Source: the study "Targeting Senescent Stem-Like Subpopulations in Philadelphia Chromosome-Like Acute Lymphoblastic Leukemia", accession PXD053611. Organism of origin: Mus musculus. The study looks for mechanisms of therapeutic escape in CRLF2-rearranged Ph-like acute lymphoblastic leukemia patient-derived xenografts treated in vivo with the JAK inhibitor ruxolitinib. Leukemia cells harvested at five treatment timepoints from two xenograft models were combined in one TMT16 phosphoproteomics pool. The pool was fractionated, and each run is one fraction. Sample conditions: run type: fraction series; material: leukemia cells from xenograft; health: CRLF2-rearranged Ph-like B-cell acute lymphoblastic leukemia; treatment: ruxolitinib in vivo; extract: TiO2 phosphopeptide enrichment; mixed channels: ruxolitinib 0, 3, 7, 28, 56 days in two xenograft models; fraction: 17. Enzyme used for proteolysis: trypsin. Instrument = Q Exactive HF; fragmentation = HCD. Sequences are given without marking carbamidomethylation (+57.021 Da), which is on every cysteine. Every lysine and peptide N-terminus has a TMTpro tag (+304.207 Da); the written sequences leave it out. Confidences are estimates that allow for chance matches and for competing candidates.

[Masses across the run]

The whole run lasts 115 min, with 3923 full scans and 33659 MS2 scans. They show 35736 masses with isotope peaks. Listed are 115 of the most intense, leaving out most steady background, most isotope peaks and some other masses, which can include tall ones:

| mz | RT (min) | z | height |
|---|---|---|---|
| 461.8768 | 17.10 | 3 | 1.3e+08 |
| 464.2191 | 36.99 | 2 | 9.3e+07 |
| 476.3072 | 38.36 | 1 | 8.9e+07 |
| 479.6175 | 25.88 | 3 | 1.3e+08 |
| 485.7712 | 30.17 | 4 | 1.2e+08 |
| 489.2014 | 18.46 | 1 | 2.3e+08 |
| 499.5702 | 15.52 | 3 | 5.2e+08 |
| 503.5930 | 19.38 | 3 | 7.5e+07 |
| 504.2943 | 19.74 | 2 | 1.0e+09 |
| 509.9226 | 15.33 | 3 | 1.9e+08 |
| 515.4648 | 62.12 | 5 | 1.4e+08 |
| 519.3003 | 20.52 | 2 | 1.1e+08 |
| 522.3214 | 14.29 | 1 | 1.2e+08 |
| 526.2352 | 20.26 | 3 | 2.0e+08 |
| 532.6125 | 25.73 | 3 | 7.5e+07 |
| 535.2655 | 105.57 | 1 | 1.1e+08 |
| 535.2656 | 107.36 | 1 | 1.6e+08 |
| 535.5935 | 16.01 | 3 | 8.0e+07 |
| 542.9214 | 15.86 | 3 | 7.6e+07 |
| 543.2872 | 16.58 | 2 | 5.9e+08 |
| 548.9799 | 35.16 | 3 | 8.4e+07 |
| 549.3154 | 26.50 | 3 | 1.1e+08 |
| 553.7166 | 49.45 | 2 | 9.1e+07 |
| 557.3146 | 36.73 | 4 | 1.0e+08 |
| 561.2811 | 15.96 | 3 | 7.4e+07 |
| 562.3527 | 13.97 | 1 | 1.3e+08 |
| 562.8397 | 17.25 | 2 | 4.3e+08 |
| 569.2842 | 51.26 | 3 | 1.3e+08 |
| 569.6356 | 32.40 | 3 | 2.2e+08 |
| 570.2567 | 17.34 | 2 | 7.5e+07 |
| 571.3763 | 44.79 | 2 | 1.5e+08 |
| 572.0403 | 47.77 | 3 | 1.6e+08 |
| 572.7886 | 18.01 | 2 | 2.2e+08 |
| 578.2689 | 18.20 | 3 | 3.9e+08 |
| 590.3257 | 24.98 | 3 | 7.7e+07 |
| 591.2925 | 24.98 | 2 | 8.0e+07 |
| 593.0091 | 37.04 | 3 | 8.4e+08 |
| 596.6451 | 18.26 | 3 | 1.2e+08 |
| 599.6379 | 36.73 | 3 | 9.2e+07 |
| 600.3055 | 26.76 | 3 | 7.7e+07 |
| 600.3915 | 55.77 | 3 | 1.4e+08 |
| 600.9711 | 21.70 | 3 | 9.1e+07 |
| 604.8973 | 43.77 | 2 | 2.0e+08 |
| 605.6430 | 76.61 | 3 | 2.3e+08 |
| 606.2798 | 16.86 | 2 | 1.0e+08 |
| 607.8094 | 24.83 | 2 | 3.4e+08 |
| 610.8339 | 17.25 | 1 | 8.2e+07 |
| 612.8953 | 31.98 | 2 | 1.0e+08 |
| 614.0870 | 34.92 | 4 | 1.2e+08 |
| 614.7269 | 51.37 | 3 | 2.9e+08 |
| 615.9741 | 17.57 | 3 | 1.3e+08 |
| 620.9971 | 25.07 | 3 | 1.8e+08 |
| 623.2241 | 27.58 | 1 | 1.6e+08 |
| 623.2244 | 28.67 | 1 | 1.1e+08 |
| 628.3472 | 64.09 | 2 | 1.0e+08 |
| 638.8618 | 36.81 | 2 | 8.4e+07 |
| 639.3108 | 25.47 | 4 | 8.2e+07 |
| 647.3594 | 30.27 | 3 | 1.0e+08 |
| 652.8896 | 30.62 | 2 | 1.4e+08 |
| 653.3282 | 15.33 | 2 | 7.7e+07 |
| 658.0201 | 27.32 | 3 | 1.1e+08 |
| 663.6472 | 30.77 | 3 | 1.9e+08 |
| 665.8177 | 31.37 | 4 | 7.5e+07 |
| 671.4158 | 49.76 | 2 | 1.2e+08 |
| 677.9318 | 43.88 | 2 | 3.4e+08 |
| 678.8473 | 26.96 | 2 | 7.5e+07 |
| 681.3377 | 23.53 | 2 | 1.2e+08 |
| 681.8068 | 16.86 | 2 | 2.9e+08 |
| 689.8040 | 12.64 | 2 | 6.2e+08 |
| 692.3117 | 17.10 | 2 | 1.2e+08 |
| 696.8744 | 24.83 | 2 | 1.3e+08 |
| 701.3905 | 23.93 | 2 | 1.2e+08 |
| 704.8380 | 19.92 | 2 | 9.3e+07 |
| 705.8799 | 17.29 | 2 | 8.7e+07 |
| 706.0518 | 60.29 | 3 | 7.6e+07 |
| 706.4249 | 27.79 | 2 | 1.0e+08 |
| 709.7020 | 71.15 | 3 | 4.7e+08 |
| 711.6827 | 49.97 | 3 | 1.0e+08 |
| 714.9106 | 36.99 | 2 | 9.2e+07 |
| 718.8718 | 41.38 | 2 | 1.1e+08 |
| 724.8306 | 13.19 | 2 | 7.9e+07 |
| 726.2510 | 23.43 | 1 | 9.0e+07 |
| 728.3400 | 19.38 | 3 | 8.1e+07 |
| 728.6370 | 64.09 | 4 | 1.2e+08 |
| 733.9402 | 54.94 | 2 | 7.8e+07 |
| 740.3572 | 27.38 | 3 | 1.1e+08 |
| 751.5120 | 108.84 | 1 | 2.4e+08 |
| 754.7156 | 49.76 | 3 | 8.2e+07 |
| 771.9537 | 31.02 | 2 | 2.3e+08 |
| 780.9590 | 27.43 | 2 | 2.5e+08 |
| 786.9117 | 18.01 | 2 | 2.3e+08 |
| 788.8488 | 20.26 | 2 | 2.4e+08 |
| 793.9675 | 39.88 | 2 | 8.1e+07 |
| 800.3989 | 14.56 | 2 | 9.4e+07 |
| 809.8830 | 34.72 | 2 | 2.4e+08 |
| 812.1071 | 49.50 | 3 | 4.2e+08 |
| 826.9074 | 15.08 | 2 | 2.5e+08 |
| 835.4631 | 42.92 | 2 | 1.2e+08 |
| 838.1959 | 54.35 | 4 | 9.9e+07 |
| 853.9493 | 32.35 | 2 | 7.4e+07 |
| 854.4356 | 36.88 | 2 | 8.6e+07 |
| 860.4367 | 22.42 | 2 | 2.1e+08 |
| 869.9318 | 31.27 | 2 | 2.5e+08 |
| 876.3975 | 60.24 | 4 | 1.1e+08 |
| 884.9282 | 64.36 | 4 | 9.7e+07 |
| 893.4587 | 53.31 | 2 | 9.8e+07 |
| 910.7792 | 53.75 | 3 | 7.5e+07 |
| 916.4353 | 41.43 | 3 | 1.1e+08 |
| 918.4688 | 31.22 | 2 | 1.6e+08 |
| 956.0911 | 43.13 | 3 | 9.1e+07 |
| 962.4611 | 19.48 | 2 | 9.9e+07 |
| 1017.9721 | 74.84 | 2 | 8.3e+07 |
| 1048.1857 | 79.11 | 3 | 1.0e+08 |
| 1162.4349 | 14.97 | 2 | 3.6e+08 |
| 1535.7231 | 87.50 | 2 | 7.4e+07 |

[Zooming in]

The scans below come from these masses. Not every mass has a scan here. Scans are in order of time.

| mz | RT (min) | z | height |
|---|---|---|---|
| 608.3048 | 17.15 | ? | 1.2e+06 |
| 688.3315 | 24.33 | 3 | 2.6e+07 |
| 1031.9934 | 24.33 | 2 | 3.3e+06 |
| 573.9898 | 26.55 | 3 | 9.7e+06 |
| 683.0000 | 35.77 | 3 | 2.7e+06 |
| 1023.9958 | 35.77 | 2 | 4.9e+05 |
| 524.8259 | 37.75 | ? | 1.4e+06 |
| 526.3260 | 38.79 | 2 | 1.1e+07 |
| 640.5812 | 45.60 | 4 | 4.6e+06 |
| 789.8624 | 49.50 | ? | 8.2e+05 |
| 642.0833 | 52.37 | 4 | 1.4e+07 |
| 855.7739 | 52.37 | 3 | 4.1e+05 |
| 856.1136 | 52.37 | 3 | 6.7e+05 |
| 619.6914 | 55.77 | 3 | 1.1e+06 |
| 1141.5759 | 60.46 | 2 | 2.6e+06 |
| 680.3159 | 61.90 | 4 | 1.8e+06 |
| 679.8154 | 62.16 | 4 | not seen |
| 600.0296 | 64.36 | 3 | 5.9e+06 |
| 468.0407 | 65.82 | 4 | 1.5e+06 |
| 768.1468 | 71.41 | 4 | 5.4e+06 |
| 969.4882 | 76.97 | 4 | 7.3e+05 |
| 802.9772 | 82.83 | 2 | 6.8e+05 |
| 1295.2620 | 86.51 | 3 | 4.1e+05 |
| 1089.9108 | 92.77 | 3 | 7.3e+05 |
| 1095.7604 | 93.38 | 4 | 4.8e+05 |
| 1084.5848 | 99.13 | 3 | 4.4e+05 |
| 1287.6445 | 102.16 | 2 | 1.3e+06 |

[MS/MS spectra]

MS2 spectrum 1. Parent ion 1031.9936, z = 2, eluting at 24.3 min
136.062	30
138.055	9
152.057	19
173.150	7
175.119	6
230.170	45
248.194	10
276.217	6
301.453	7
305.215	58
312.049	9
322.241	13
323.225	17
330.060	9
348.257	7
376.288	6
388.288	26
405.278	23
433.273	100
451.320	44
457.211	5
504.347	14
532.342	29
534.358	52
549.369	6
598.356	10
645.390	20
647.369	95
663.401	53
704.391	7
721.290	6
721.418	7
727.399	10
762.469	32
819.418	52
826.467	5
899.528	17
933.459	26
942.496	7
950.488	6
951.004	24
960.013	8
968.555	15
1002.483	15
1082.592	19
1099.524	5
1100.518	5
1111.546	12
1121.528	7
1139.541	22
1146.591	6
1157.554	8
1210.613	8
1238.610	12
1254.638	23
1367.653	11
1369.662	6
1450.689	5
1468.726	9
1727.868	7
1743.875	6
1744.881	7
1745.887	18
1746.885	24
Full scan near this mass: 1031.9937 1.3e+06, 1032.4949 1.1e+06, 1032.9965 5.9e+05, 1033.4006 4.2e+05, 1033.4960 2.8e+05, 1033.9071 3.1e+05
Fragment assignments:
ion	m/z
y1 +K	451.320
y2 +M[+15.9949]	598.356
y3 +E	727.399
y4 +V	826.467
b1 +Q	433.273
b2 +V	532.342
b3 +D	647.369
b4 +G	704.391
b5 +D	819.418
b6 +N	933.459
y2-CH4SO	534.358
y3-CH4SO	663.401
y4-CH4SO	762.469
y5-CH4SO	899.528
y7-H3PO4	1146.591
b7-H3PO4	1002.483
b8-H3PO4	1139.541
b9-H3PO4	1238.610
b10-H3PO4	1367.653
a1	405.278
a2	504.347
whole tag	305.215
Best candidate: QVDGDNS[+79.9663]HVEM[+15.9949]K, 99%

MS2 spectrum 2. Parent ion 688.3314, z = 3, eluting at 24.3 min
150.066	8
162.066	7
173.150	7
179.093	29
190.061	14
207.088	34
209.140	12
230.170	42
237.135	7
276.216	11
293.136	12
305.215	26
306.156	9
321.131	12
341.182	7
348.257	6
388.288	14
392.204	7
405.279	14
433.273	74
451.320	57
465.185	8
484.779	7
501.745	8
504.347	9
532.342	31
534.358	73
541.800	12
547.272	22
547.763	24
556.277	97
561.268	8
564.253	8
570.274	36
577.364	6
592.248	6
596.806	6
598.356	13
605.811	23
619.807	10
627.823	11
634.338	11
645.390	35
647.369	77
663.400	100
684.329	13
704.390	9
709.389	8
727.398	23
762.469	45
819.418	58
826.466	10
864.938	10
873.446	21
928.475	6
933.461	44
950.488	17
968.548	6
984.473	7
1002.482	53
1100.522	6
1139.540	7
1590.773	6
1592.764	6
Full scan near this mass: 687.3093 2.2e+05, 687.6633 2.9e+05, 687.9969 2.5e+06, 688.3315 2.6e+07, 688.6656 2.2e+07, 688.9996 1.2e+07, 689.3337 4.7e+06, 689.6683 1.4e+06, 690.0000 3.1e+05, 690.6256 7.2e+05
The same neutral mass as scan 1, in a different charge state and at about the same time. The peaks in common include scan 1's b3, b4, b5, b6, y1, y2, y3 and y4.
Fragment assignments:
ion	m/z
y1 +K	451.320
y2 +M[+15.9949]	598.356
y3 +E	727.398
y4 +V	826.466
b1 +Q	433.273
b2 +V	532.342
b3 +D	647.369
b4 +G	704.390
b5 +D	819.418
b6 +N	933.461
y2-CH4SO	534.358
y3-CH4SO	663.400
y3-H2O	709.389
y4-CH4SO	762.469
b7-H3PO4	1002.482
b8-H3PO4	1139.540
b8-H3PO4^2+	570.274
b9-H3PO4^2+	619.807
b10-H3PO4^2+	684.329
a1	405.279
a2	504.347
whole tag	305.215
Best candidate: QVDGDNS[+79.9663]HVEM[+15.9949]K, 99%

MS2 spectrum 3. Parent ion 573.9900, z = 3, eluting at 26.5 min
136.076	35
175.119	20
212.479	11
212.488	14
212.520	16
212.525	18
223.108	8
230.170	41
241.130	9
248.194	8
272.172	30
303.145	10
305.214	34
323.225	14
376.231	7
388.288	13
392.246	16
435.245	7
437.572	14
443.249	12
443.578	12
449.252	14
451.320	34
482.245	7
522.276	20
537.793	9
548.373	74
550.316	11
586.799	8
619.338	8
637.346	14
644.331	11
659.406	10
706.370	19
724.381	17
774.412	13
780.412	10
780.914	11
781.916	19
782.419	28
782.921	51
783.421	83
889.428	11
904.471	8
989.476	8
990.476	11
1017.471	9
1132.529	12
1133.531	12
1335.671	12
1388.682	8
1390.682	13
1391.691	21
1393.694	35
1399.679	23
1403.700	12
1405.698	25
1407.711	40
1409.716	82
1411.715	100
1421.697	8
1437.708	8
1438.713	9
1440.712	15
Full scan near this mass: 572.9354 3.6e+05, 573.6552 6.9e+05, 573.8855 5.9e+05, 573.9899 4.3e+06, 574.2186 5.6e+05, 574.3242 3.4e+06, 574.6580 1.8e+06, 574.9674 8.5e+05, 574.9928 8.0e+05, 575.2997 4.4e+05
Fragment assignments:
ion	m/z
y1 +K	451.320
y2 +P	548.373
y9^3+	443.578
b1 +S	392.246
b3 +TG	550.316
b4 +S	637.346
b5 +S	724.381
b7^2+ +YR	522.276
b8^2+ +E	586.799
y3-H2O	659.406
b4-H2O	619.338
b5-H2O	706.370
immonium Y	136.076
whole tag	305.214
Best candidate: STGSSYREPK, 99%

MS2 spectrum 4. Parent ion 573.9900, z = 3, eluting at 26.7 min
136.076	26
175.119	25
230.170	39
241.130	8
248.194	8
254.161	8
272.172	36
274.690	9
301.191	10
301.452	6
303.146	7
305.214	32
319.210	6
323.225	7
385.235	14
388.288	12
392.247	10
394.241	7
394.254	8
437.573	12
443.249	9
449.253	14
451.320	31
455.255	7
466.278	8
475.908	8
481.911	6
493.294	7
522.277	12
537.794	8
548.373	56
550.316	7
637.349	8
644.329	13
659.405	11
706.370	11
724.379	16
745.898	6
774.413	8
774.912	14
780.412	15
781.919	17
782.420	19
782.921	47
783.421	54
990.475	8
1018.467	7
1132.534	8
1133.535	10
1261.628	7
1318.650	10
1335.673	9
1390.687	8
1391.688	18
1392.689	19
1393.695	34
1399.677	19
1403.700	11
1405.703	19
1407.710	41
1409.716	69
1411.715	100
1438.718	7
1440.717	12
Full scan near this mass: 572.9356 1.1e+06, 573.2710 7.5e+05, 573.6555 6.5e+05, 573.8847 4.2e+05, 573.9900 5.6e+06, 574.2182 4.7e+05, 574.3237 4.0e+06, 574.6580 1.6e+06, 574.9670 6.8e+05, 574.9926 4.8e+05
The same precursor as scan 3 and at about the same time. Shared peaks include scan 3's b1, b3, b4, b5, b7^2+, y1 and y2.
Fragment assignments:
ion	m/z
y1 +K	451.320
y2 +P	548.373
y2^2+	274.690
b1 +S	392.247
b2 +T	493.294
b3 +G	550.316
b4 +S	637.349
b5 +S	724.379
b7^2+ +YR	522.277
y3-H2O	659.405
b5-H2O	706.370
immonium Y	136.076
whole tag	305.214
Best candidate: STGSSYREPK, 99%

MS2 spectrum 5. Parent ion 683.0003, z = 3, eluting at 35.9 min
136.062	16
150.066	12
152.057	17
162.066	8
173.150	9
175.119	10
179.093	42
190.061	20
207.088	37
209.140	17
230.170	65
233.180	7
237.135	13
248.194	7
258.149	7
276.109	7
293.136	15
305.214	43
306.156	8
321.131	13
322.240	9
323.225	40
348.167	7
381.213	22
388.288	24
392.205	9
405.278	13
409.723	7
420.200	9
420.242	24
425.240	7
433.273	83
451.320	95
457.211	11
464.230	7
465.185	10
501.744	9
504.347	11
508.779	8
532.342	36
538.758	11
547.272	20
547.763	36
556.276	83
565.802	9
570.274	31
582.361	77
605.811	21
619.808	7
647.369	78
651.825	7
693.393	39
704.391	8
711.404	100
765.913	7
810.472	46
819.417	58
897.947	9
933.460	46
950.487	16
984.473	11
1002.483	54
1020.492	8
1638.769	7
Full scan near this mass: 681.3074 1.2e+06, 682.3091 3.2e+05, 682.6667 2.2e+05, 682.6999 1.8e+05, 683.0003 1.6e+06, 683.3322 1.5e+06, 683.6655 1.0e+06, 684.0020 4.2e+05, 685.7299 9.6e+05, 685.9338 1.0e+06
Relative to scan 2, the neutral mass is about 15.99 Da lighter. Shared peaks include that scan's b1, b2, b3, b4, b5, b6 and y1. Shifted by that mass: scan 2's y2 to 582.361, y3 to 711.404, y4 to 810.472.
Fragment assignments:
ion	m/z
y1 +K	451.320
y2 +M	582.361
y3 +E	711.404
y4 +V	810.472
b1 +Q	433.273
b2 +V	532.342
b3 +D	647.369
b4 +G	704.391
b5 +D	819.417
b6 +N	933.460
y3-H2O	693.393
y6-H3PO4^2+	508.779
y7-H3PO4^2+	565.802
y9-H3PO4^2+	651.825
b7-H3PO4	1002.483
b8-H3PO4^2+	570.274
b9-H3PO4^2+	619.808
a1	405.278
a2	504.347
internal HV-CO	209.140
internal HV	237.135
whole tag	305.214
Best candidate: QVDGDNS[+79.9663]HVEMK, 99%

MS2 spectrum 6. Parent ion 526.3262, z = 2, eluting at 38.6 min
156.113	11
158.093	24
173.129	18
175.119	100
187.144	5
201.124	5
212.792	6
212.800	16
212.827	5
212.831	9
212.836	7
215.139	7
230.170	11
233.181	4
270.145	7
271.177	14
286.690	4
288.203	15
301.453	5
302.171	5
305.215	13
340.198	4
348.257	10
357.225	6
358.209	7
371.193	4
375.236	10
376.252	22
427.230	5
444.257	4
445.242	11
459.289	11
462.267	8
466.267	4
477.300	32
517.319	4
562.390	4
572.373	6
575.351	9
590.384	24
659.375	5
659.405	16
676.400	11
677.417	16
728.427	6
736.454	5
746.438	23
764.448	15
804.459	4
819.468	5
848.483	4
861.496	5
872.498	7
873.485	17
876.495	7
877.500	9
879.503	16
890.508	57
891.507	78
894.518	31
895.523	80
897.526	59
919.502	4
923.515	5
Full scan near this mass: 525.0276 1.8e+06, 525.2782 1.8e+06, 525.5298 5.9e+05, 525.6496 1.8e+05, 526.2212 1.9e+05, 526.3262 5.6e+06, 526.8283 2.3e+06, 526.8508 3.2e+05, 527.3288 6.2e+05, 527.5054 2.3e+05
Fragment assignments:
ion	m/z
y1 +R	175.119
y2 +I	288.203
y3 +S	375.236
y4 +S	462.267
y5 +L	575.351
y6 +T	676.400
b1 +A	376.252
b2 +T	477.300
b3 +L	590.384
b4 +S	677.417
b5 +S	764.448
y1-NH3	158.093
y2-NH3	271.177
y3-H2O	357.225
y3-NH3	358.209
y4-H2O	444.257
y4-NH3	445.242
y6-NH3	659.375
b2-H2O	459.289
b3-H2O	572.373
b4-H2O	659.405
b5-H2O	746.438
a1	348.257
a3	562.390
a5	736.454
p-H2O^2+	517.319
internal LS-CO	173.129
internal TL-CO	187.144
internal LS	201.124
internal TL	215.139
internal TLS	302.171
whole tag	305.215
Best candidate: ATLSSIR, 99%

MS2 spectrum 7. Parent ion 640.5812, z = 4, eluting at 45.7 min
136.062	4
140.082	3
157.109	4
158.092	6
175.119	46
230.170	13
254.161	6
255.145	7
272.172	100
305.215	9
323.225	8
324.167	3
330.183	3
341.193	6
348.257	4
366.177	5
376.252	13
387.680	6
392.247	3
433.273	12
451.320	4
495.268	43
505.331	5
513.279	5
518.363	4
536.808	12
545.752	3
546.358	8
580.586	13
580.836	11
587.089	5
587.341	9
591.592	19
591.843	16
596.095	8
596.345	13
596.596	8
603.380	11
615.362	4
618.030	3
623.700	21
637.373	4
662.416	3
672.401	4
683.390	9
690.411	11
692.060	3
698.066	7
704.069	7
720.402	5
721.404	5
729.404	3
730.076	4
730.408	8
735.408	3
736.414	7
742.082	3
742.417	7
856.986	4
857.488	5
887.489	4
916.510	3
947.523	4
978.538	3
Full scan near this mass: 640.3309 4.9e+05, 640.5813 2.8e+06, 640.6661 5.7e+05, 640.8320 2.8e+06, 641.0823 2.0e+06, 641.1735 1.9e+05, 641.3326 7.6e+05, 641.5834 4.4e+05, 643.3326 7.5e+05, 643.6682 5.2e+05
Fragment assignments: none made
Best candidate: none found

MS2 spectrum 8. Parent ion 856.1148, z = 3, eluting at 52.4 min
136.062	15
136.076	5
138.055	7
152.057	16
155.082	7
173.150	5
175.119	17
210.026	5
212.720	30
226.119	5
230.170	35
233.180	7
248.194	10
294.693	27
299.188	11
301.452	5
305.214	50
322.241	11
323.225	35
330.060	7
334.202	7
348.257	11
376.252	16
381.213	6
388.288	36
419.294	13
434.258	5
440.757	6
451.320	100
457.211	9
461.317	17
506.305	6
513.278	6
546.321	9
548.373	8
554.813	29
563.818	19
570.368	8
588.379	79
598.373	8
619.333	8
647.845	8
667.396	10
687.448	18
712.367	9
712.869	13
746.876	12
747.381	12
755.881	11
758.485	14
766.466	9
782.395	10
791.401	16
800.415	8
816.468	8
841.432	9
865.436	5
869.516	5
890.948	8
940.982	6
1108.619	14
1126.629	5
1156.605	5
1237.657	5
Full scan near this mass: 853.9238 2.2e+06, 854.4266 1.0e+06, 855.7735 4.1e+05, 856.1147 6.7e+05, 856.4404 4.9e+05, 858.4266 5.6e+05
Fragment assignments:
ion	m/z
y1 +K	451.320
y2 +H	588.379
y2^2+	294.693
y3 +V	687.448
y4 +A	758.485
b1 +R	461.317
b2 +H	598.373
y2-H2O	570.368
y5-NH3	869.516
b3-H3PO4	667.396
b3-H3PO4^2+	334.202
b4-H3PO4	766.466
b5-H3PO4^2+	440.757
b7-H3PO4	1108.619
b7-H3PO4^2+	554.813
b8-H3PO4	1237.657
b8-H3PO4^2+	619.333
b9-H3PO4^2+	647.845
b10-H3PO4^2+	712.367
b11-H3PO4^2+	755.881
b12-H3PO4^2+	791.401
b14-H3PO4^2+	890.948
whole tag	305.214
b10-H3PO4^2+ M+1	712.869
Best candidate: RHS[+79.9663]VNLDEGESAQAVHK picked at isotope +1, 90%

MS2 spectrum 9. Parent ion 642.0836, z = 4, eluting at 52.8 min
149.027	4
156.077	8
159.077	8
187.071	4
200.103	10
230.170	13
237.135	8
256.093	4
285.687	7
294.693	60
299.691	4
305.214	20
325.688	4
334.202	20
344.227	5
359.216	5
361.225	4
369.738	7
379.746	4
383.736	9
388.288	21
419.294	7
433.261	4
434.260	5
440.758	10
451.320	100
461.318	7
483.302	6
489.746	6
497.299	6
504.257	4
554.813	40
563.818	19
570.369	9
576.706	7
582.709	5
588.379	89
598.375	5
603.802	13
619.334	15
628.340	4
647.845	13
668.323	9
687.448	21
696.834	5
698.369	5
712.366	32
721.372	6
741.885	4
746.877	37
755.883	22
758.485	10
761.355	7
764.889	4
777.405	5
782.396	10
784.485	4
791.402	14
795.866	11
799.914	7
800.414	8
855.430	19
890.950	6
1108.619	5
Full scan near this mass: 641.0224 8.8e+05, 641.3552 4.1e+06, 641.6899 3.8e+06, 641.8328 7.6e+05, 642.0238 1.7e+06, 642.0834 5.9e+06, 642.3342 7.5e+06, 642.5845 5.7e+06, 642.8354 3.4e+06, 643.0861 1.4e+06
Fragment assignments:
ion	m/z
y1 +K	451.320
y2 +H	588.379
y2^2+	294.693
y3 +V	687.448
y3^2+	344.227
y4 +A	758.485
y4^2+	379.746
b1 +R	461.318
b2 +H	598.375
b2^2+	299.691
b5^2+ +S[+79.9663]VN	489.746
b7^2+ +LD	603.802
b8^2+ +E	668.323
b9^2+ +G	696.834
b10^2+ +E	761.355
y2-H2O	570.369
b3-H3PO4^2+	334.202
b4-H3PO4^2+	383.736
b5-H3PO4^2+	440.758
b6-H3PO4^2+	497.299
b7-H3PO4	1108.619
b7-H3PO4^2+	554.813
b8-H3PO4^2+	619.334
b9-H3PO4^2+	647.845
b10-H3PO4^2+	712.366
b11-H3PO4^2+	755.883
b11-H2O^2+	795.866
b12-H3PO4^2+	791.402
b13-H3PO4^2+	855.430
b14-H3PO4^2+	890.950
internal SA	159.077
internal EG	187.071
internal AQ	200.103
internal VH	237.135
whole tag	305.214
Best candidate: RHS[+79.9663]VNLDEGESAQAVHK, 99%

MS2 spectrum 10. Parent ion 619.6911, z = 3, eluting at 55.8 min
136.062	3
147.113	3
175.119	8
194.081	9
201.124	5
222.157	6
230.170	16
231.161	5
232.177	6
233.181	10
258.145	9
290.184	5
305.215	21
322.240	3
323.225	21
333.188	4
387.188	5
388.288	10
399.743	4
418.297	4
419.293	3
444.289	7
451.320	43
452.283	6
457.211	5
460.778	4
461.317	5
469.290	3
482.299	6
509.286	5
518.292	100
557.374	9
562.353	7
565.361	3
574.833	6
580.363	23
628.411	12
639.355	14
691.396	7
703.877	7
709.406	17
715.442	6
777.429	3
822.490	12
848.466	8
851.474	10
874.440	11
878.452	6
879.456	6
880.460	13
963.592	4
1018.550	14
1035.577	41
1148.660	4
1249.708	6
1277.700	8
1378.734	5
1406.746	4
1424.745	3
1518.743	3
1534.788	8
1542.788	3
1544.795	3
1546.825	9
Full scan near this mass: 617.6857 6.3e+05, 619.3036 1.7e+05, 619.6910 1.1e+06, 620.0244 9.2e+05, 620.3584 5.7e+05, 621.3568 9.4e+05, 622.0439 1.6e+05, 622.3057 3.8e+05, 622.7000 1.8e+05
Fragment assignments:
ion	m/z
y1 +K	451.320
y2 +E	580.363
y3 +E	709.406
y4 +I	822.490
b1 +R	461.317
b1^2+	231.161
b3^2+ +LA	323.225
b6^2+ +STS	460.778
b7 +D	1035.577
b7^2+	518.292
b8 +I	1148.660
b8^2+	574.833
b9 +E	1277.700
b9^2+	639.355
b10 +E	1406.746
b10^2+	703.877
y2-H2O	562.353
y3-H2O	691.396
y10-H2O	1378.734
b2-NH3	557.374
b3-NH3	628.411
b4-NH3	715.442
b7-NH3	1018.550
b7-H2O^2+	509.286
a9	1249.708
whole tag	305.215
Best candidate: RLASTSDIEEK, 99%

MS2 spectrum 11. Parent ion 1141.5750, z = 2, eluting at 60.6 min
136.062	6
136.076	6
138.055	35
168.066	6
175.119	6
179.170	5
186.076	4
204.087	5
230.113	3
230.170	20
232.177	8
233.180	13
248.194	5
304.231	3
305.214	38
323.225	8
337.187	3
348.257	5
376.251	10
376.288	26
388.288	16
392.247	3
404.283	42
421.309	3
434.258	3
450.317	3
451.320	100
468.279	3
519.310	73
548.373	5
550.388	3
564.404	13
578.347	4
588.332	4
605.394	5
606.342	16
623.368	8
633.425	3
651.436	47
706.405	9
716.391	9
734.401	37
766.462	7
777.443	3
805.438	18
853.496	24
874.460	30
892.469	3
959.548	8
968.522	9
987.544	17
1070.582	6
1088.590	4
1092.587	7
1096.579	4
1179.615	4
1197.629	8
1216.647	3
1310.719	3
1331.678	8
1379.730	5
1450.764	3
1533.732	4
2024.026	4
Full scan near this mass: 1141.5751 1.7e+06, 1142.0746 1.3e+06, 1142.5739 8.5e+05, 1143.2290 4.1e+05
Fragment assignments:
ion	m/z
y1 +K	451.320
y2 +I	564.404
y3 +S	651.436
y4 +D	766.462
y5 +S	853.496
y6 +D	968.522
y7 +Q	1096.579
y8 +T	1197.629
y9 +I	1310.719
b1 +V	404.283
b2 +D	519.310
b3 +S	606.342
b4 +Q	734.401
b5 +A	805.438
y3-H2O	633.425
y8-H2O	1179.615
y10-H3PO4	1379.730
y11-H3PO4	1450.764
b3-H2O	588.332
b4-H2O	716.391
b6-H3PO4	874.460
b7-H3PO4	987.544
b8-H3PO4	1088.590
b9-H3PO4	1216.647
b10-H3PO4	1331.678
b12-H3PO4	1533.732
a1	376.288
a3	578.347
a4	706.405
a5	777.443
p-H3PO4^2+	1092.587
internal TQ	230.113
whole tag	305.214
Best candidate: VDSQAS[+79.9663]ITQDSDSIK, 95%

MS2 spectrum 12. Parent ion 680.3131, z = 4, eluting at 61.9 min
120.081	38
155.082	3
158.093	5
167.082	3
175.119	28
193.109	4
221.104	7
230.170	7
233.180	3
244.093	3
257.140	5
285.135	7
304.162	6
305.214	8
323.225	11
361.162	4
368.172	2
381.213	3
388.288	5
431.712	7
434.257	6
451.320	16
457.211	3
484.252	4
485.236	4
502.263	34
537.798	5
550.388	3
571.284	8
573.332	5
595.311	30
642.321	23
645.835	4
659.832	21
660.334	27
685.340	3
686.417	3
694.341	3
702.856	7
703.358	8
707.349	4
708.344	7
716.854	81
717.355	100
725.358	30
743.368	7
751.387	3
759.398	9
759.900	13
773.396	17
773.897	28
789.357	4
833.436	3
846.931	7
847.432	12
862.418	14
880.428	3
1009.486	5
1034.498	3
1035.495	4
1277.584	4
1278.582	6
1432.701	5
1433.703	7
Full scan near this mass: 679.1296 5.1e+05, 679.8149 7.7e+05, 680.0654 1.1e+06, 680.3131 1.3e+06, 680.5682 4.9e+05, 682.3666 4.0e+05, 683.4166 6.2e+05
Fragment assignments:
ion	m/z
y1 +R	175.119
y2 +E	304.162
y4 +PT	502.263
b1 +E	434.257
b6^2+	537.798
b7^2+ +D	595.311
b8^2+ +E	659.832
b9 +N	1432.701
b9^2+	716.854
b10^2+ +I	773.396
b11^2+ +F	846.931
y1-NH3	158.093
y4-H2O	484.252
y4-NH3	485.236
y5-H3PO4	571.284
y6-H3PO4	642.321
y7-H3PO4	789.357
b2-NH3	573.332
b3-NH3	686.417
b9-NH3^2+	708.344
internal NE	244.093
internal FH-CO	257.140
internal FH	285.135
immonium F	120.081
whole tag	305.214
b8^2+ M+1	660.334
b9^2+ M+1	717.355
b10^2+ M+1	773.897
b11^2+ M+1	847.432
b9 M+1	1433.703
Best candidate: ERLQNEDENIFHM[+15.9949]AS[+79.9663]PTER picked at isotope +2, 80% or ERLQNEDEN[+0.9840]IFHM[+15.9949]AS[+79.9663]PTER picked at isotope +1, 10%
Deamidation and a 13C precursor both add about 1 Da.

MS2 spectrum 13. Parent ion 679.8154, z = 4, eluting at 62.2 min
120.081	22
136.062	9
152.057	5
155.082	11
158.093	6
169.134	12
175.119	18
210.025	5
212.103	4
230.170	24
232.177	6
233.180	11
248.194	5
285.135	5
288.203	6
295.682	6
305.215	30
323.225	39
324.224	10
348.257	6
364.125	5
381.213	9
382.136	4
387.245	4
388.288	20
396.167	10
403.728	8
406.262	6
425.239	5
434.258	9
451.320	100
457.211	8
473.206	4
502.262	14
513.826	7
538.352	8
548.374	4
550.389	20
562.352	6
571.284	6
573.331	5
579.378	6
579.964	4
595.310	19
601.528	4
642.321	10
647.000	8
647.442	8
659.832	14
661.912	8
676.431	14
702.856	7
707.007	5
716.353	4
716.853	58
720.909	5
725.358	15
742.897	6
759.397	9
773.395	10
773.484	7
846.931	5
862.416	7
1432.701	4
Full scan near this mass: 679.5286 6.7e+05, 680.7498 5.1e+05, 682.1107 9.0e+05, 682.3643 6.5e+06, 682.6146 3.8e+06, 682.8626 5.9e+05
Fragment assignments:
ion	m/z
y1 +R	175.119
y4 +PTE	502.262
b1 +E	434.258
b2^2+ +R	295.682
b7^2+	595.310
b8^2+ +E	659.832
b9 +N	1432.701
b9^2+	716.853
b10^2+ +I	773.395
b11^2+ +F	846.931
y1-NH3	158.093
y5-H3PO4	571.284
y6-H3PO4	642.321
b2-NH3	573.331
a1	406.262
immonium F	120.081
whole tag	305.215
Best candidate: ERLQNEDENIFHM[+15.9949]AS[+79.9663]PTER, 99%

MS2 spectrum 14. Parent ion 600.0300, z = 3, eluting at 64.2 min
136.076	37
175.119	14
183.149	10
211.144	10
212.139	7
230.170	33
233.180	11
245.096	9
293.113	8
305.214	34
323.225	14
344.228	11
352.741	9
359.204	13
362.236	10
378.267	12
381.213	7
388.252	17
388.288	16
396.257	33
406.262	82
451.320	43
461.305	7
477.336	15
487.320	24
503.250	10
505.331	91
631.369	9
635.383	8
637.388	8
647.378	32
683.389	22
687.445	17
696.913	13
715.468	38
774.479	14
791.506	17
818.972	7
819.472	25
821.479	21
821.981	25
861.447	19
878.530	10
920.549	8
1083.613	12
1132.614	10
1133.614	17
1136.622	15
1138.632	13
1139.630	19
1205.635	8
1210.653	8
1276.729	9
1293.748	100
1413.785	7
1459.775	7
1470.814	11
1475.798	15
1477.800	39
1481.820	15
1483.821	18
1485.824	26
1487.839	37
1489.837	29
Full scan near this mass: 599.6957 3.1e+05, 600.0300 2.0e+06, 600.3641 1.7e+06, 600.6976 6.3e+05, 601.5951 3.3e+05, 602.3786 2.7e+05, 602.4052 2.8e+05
Fragment assignments:
ion	m/z
y1 +K	451.320
y3^2+ +PR	352.741
y4 +S	791.506
y4^2+	396.257
y5 +E	920.549
y6 +Y	1083.613
y8 +PL	1293.748
y8^2+	647.378
y9^2+ +V	696.913
b1 +T	406.262
b2 +V	505.331
b4 +PL	715.468
b5 +Y	878.530
y3-NH3	687.445
y3-NH3^2+	344.228
y4-NH3	774.479
y8-NH3	1276.729
b2-H2O	487.320
a1	378.267
a2	477.336
internal PL-CO	183.149
internal PL	211.144
internal YE	293.113
internal PLYE	503.250
immonium Y	136.076
whole tag	305.214
Best candidate: TVPLYESPRK, 99%

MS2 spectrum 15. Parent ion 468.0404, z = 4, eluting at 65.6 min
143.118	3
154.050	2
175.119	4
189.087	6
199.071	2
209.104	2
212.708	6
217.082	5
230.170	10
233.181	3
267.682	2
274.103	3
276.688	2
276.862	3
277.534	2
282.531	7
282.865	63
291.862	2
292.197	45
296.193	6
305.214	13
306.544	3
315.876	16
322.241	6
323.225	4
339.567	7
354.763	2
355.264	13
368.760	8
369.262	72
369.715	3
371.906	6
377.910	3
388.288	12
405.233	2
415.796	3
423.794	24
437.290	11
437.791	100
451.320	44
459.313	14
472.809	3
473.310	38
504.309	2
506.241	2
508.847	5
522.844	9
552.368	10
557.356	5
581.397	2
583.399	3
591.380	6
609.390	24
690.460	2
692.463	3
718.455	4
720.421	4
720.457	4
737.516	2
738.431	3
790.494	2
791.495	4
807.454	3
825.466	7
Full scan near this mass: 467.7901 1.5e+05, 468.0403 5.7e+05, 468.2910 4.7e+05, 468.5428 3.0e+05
Fragment assignments:
ion	m/z
y1 +K	451.320
y2 +T	552.368
y2^2+	276.688
y3 +G	609.390
y4 +E	738.431
y4^2+	369.715
y5 +S	825.466
b1 +K	737.516
b1^2+	369.262
b2^2+ +H	437.791
b2^3+	292.197
b3^2+ +A	473.310
b3^3+	315.876
b4^2+ +V	522.844
b5^3+ +S	377.910
y2-H2O^2+	267.682
y3-H2O	591.380
y3-H2O^2+	296.193
y4-H2O	720.421
y5-H2O	807.454
b5-H2O^2+	557.356
internal SE-CO	189.087
internal SE-H2O	199.071
internal HA	209.104
internal SE	217.082
internal SEG	274.103
whole tag	305.214
Best candidate: KHAVSEGTK, 99%

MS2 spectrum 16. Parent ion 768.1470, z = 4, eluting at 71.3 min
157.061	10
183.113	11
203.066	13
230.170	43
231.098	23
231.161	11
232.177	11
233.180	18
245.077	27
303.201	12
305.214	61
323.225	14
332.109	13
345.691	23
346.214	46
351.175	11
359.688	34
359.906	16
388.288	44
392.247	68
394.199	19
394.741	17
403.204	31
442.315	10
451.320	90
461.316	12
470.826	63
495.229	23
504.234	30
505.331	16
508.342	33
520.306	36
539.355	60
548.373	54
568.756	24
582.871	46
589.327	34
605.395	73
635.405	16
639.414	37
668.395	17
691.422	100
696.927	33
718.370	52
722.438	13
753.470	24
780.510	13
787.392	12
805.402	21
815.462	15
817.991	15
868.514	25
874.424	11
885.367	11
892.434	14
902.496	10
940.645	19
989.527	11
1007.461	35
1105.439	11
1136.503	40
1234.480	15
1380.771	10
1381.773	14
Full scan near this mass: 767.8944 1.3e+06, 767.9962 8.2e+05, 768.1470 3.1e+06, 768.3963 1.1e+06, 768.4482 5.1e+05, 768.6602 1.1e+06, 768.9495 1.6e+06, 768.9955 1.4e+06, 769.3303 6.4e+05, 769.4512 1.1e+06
Fragment assignments:
ion	m/z
y1 +K	451.320
y2^2+ +K	442.315
y3 +G	940.645
y3^2+	470.826
y4^2+ +H	539.355
y4^3+	359.906
y5^2+ +S	582.871
y6^2+ +L	639.414
y7^2+ +D	696.927
y8^2+ +L	753.470
y9^2+ +E	817.991
y10^2+ +T	868.514
b1 +S	392.247
b2 +Q	520.306
b7	1105.439
b8 +E	1234.480
b3-H3PO4	589.327
b4-H3PO4	718.370
b5-H3PO4	805.402
b5-H2O	885.367
b6-H3PO4	892.434
b7-H3PO4	1007.461
b8-H3PO4	1136.503
internal SD	203.066
internal TE	231.098
internal DE	245.077
internal SDE	332.109
whole tag	305.214
Best candidate: SQS[+79.9663]ESSDEVTELDLSHGKK picked at isotope +1, 98%

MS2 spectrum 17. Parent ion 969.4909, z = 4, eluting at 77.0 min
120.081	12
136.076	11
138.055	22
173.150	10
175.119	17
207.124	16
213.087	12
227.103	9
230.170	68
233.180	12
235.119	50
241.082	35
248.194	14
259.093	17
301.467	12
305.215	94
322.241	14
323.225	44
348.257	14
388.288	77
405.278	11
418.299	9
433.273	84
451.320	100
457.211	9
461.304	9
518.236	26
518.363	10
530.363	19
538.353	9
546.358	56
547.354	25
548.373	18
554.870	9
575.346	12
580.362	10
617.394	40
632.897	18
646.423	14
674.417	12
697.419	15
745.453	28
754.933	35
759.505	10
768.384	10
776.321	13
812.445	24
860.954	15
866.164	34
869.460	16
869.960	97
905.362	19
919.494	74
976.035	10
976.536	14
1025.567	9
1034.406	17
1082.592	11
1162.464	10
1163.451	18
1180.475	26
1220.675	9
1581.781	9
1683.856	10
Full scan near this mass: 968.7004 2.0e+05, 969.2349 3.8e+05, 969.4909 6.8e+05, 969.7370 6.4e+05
Fragment assignments:
ion	m/z
b1 +Q	433.273
b2 +I	546.358
b3 +A	617.394
b4 +Q	745.453
b6^2+ +SK	632.897
b7^2+ +E	697.419
b8^2+ +D	754.933
b9^2+ +D	812.445
b10^2+ +D	869.960
b11^2+ +V	919.494
b12^2+ +I	976.035
b13^2+ +V	1025.567
b14^2+ +N	1082.592
b15^3+ +K	866.164
y2-H2O	259.093
b10-H2O^2+	860.954
a1	405.278
a2	518.363
internal VNK	646.423
internal IVNK	759.505
whole tag	305.215
b12^2+ M+1	976.536
Best candidate: QIAQSKEDDDVIVNKPHVS[+79.9663]DEEEEE, 90%

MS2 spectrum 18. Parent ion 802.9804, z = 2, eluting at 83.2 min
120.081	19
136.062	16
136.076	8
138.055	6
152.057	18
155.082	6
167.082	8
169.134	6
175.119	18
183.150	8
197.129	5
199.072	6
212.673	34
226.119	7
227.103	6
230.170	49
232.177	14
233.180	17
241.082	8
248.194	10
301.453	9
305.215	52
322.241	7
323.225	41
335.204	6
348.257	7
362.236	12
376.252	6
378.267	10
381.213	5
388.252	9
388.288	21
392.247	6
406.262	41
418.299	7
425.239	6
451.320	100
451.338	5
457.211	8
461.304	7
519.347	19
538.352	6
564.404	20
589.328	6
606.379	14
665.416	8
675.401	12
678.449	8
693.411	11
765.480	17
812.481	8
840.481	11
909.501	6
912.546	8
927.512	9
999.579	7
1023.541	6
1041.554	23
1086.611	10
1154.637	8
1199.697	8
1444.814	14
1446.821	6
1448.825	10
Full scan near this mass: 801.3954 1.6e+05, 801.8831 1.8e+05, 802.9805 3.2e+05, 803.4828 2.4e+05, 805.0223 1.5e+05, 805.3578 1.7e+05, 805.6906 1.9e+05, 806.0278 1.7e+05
Fragment assignments:
ion	m/z
y1 +K	451.320
y2 +L	564.404
y3 +N	678.449
y4 +S	765.480
y5 +F	912.546
y6 +S	999.579
y7 +S	1086.611
y8 +L	1199.697
b1 +T	406.262
b2 +L	519.347
b3 +S	606.379
b4 +S	693.411
b5 +F	840.481
b6 +S	927.512
b7 +N	1041.554
b8 +L	1154.637
b4-H2O	675.401
b6-H2O	909.501
b7-H2O	1023.541
a1	378.267
a4	665.416
a5	812.481
immonium F	120.081
whole tag	305.215
Best candidate: TLSSFSNLK, 99%

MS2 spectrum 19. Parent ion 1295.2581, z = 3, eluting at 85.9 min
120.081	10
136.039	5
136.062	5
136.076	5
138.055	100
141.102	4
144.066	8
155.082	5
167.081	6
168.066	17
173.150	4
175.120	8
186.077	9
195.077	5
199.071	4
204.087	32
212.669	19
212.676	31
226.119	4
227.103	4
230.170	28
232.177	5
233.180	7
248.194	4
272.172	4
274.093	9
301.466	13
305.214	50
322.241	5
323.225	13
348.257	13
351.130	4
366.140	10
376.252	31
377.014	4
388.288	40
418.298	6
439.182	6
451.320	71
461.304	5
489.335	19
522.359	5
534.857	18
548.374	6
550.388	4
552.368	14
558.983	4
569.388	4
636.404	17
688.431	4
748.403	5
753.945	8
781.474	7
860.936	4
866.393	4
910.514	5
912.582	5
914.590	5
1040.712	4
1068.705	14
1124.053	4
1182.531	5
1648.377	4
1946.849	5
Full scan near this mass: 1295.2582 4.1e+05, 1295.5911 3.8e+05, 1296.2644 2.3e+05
Fragment assignments:
ion	m/z
y1 +K	451.320
y2 +T	552.368
y4 +QT	781.474
y5 +E	910.514
b1 +A	376.252
b2 +L	489.335
b3 +F	636.404
b4 +K	1068.705
b4^2+	534.857
b8^2+	753.945
a1	348.257
a4	1040.712
internal PPED	439.182
immonium F	120.081
whole tag	305.214
Best candidate: ALFKPPEDSQDDES[+79.9663]DS[+79.9663]DAEEEQTTK, 35% or ALFKPPEDS[+79.9663]QDDESDS[+79.9663]DAEEEQTTK, 30% or ALFKPPEDS[+79.9663]QDDES[+79.9663]DSDAEEEQTTK, 25%
Positional isomers that this scan does not fully resolve.

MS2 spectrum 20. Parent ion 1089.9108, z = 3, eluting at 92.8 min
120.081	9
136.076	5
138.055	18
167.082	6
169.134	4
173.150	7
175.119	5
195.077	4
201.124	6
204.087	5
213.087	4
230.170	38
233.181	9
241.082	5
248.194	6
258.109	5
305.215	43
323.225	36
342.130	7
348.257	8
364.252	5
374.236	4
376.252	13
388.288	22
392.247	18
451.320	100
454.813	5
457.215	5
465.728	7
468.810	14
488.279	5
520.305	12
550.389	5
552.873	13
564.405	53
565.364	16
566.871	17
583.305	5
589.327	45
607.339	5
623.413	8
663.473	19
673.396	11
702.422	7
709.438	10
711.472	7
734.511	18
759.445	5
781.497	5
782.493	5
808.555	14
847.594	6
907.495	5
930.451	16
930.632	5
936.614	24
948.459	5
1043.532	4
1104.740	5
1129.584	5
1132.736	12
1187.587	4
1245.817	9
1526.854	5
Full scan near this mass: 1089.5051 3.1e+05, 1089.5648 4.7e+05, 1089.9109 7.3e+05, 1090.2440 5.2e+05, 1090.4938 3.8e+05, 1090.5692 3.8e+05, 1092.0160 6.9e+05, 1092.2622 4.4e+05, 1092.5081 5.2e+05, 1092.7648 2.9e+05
Fragment assignments:
ion	m/z
y1 +K	451.320
y2 +L	564.405
y3 +V	663.473
y4 +A	734.511
y5 +L	847.594
b1 +A	376.252
b2 +K	808.555
b3 +Q	936.614
b3^2+	468.810
b5 +PV	1132.736
b5^2+	566.871
b6 +I	1245.817
b6^2+	623.413
b8^2+ +GD	709.438
y6-CH4SO	930.632
a1	348.257
a5	1104.740
whole tag	305.215
Best candidate: AKQPVIGDQNSDS[+79.9663]DEM[+15.9949]LAVLK picked at isotope +1, 50% or AKQPVIGDQNS[+79.9663]DSDEM[+15.9949]LAVLK picked at isotope +1, 45%
Positional isomers that this scan does not fully resolve.

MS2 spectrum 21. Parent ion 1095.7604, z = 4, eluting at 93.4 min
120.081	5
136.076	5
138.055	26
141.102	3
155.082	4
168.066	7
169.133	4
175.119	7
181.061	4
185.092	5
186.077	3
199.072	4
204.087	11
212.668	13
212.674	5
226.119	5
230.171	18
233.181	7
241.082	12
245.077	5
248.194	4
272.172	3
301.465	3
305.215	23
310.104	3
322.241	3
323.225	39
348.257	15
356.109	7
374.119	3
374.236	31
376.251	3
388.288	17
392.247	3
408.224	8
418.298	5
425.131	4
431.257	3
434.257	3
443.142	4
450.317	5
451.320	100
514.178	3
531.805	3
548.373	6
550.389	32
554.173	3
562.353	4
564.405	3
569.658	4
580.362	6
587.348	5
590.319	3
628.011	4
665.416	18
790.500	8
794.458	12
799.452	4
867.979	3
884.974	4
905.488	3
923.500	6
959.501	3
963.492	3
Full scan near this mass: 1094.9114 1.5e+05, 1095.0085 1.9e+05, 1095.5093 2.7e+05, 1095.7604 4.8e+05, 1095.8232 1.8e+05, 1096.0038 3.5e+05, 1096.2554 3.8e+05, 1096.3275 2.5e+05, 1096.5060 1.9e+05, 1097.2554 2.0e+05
Fragment assignments: none made
Best candidate: unassigned

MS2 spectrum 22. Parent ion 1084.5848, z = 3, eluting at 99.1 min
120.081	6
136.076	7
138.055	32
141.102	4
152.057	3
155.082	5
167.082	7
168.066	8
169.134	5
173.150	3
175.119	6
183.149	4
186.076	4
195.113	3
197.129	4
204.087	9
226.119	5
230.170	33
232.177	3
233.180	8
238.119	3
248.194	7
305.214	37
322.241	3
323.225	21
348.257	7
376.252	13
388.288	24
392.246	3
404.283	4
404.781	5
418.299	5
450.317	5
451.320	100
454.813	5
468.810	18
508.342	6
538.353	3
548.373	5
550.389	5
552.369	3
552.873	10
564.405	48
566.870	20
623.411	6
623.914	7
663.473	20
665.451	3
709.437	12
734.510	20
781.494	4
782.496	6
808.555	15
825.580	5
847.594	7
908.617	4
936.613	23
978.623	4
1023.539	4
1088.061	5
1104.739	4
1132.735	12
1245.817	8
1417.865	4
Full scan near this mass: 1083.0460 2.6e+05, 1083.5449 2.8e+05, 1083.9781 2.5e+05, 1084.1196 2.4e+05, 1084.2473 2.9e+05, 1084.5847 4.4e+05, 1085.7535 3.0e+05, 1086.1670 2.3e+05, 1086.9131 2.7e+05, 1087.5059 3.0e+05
Fragment assignments:
ion	m/z
y1 +K	451.320
y2 +L	564.405
y3 +V	663.473
y4 +A	734.510
y5 +L	847.594
b1 +A	376.252
b2 +K	808.555
b2^2+	404.781
b3 +Q	936.613
b3^2+	468.810
b5 +PV	1132.735
b5^2+	566.870
b6 +I	1245.817
b6^2+	623.411
b8 +GD	1417.865
b8^2+	709.437
b14-H3PO4^2+	1023.539
b15-H3PO4^2+	1088.061
a1	348.257
a3	908.617
a5	1104.739
internal PV-CO	169.134
internal PV	197.129
internal QP	226.119
whole tag	305.214
b6^2+ M+1	623.914
Best candidate: AKQPVIGDQNSDS[+79.9663]DEMLAVLK picked at isotope +1, 50% or AKQPVIGDQNS[+79.9663]DSDEMLAVLK picked at isotope +1, 45%
Positional isomers that this scan does not fully resolve.

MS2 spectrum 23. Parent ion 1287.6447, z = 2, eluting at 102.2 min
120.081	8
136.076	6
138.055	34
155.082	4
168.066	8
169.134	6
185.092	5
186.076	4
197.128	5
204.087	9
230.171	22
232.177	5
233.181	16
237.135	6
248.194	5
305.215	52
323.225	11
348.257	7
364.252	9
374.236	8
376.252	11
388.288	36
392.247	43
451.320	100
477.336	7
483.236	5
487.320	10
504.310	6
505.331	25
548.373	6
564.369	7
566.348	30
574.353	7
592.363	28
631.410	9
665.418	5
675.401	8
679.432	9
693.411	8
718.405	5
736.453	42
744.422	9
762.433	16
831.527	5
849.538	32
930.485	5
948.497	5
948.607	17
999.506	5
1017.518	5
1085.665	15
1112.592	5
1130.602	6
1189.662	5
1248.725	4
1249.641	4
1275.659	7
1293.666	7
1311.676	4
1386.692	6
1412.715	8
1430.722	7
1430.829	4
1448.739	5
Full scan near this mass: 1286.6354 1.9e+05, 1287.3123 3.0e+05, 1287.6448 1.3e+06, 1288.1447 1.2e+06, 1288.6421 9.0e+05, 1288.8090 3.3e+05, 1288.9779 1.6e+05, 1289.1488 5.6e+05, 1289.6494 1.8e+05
Fragment assignments:
ion	m/z
y1 +K	451.320
y2 +D	566.348
y3 +L	679.432
y4 +G	736.453
y5 +L	849.538
y6 +V	948.607
y7 +H	1085.665
y8 +Y	1248.725
b1 +S	392.247
b2 +L	505.331
b3 +S	592.363
b4 +T	693.411
y5-H2O	831.527
y10-H3PO4	1430.829
b2-H2O	487.320
b3-H2O	574.353
b4-H2O	675.401
b5-H3PO4	762.433
b7-H3PO4	948.497
a1	364.252
a2	477.336
a3	564.369
a4	665.418
internal HV	237.135
immonium Y	136.076
whole tag	305.215
Best candidate: SLSTS[+79.9663]GES[+79.9663]LYHVLGLDK, 95%

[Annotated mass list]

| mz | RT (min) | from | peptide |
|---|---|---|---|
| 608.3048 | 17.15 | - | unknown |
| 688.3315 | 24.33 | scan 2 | QVDGDNS[+79.9663]HVEM[+15.9949]K |
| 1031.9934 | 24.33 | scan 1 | QVDGDNS[+79.9663]HVEM[+15.9949]K |
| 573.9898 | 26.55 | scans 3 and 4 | STGSSYREPK |
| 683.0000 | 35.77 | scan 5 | QVDGDNS[+79.9663]HVEMK |
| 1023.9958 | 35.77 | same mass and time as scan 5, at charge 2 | QVDGDNS[+79.9663]HVEMK |
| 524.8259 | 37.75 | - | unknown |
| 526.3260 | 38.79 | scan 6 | ATLSSIR |
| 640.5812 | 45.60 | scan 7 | unknown |
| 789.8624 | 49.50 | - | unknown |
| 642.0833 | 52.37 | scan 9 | RHS[+79.9663]VNLDEGESAQAVHK |
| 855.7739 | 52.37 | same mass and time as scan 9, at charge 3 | RHS[+79.9663]VNLDEGESAQAVHK |
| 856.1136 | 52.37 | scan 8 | RHS[+79.9663]VNLDEGESAQAVHK picked at isotope +1 |
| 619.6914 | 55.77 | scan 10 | RLASTSDIEEK |
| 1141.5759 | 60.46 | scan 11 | VDSQAS[+79.9663]ITQDSDSIK |
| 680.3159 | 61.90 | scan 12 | ERLQNEDENIFHM[+15.9949]AS[+79.9663]PTER picked at isotope +2 (uncertain) |
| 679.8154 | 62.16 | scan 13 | ERLQNEDENIFHM[+15.9949]AS[+79.9663]PTER |
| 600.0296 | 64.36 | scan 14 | TVPLYESPRK |
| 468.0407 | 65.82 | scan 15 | KHAVSEGTK |
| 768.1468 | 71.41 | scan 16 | SQS[+79.9663]ESSDEVTELDLSHGKK picked at isotope +1 |
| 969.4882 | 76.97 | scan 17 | QIAQSKEDDDVIVNKPHVS[+79.9663]DEEEEE |
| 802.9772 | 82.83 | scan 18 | TLSSFSNLK |
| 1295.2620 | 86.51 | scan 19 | ALFKPPEDSQDDES[+79.9663]DS[+79.9663]DAEEEQTTK (site uncertain) |
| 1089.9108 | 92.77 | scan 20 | AKQPVIGDQNSDS[+79.9663]DEM[+15.9949]LAVLK picked at isotope +1 (site uncertain) |
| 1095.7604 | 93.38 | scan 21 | unknown |
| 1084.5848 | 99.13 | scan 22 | AKQPVIGDQNSDS[+79.9663]DEMLAVLK picked at isotope +1 (site uncertain) |
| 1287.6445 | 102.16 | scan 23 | SLSTS[+79.9663]GES[+79.9663]LYHVLGLDK |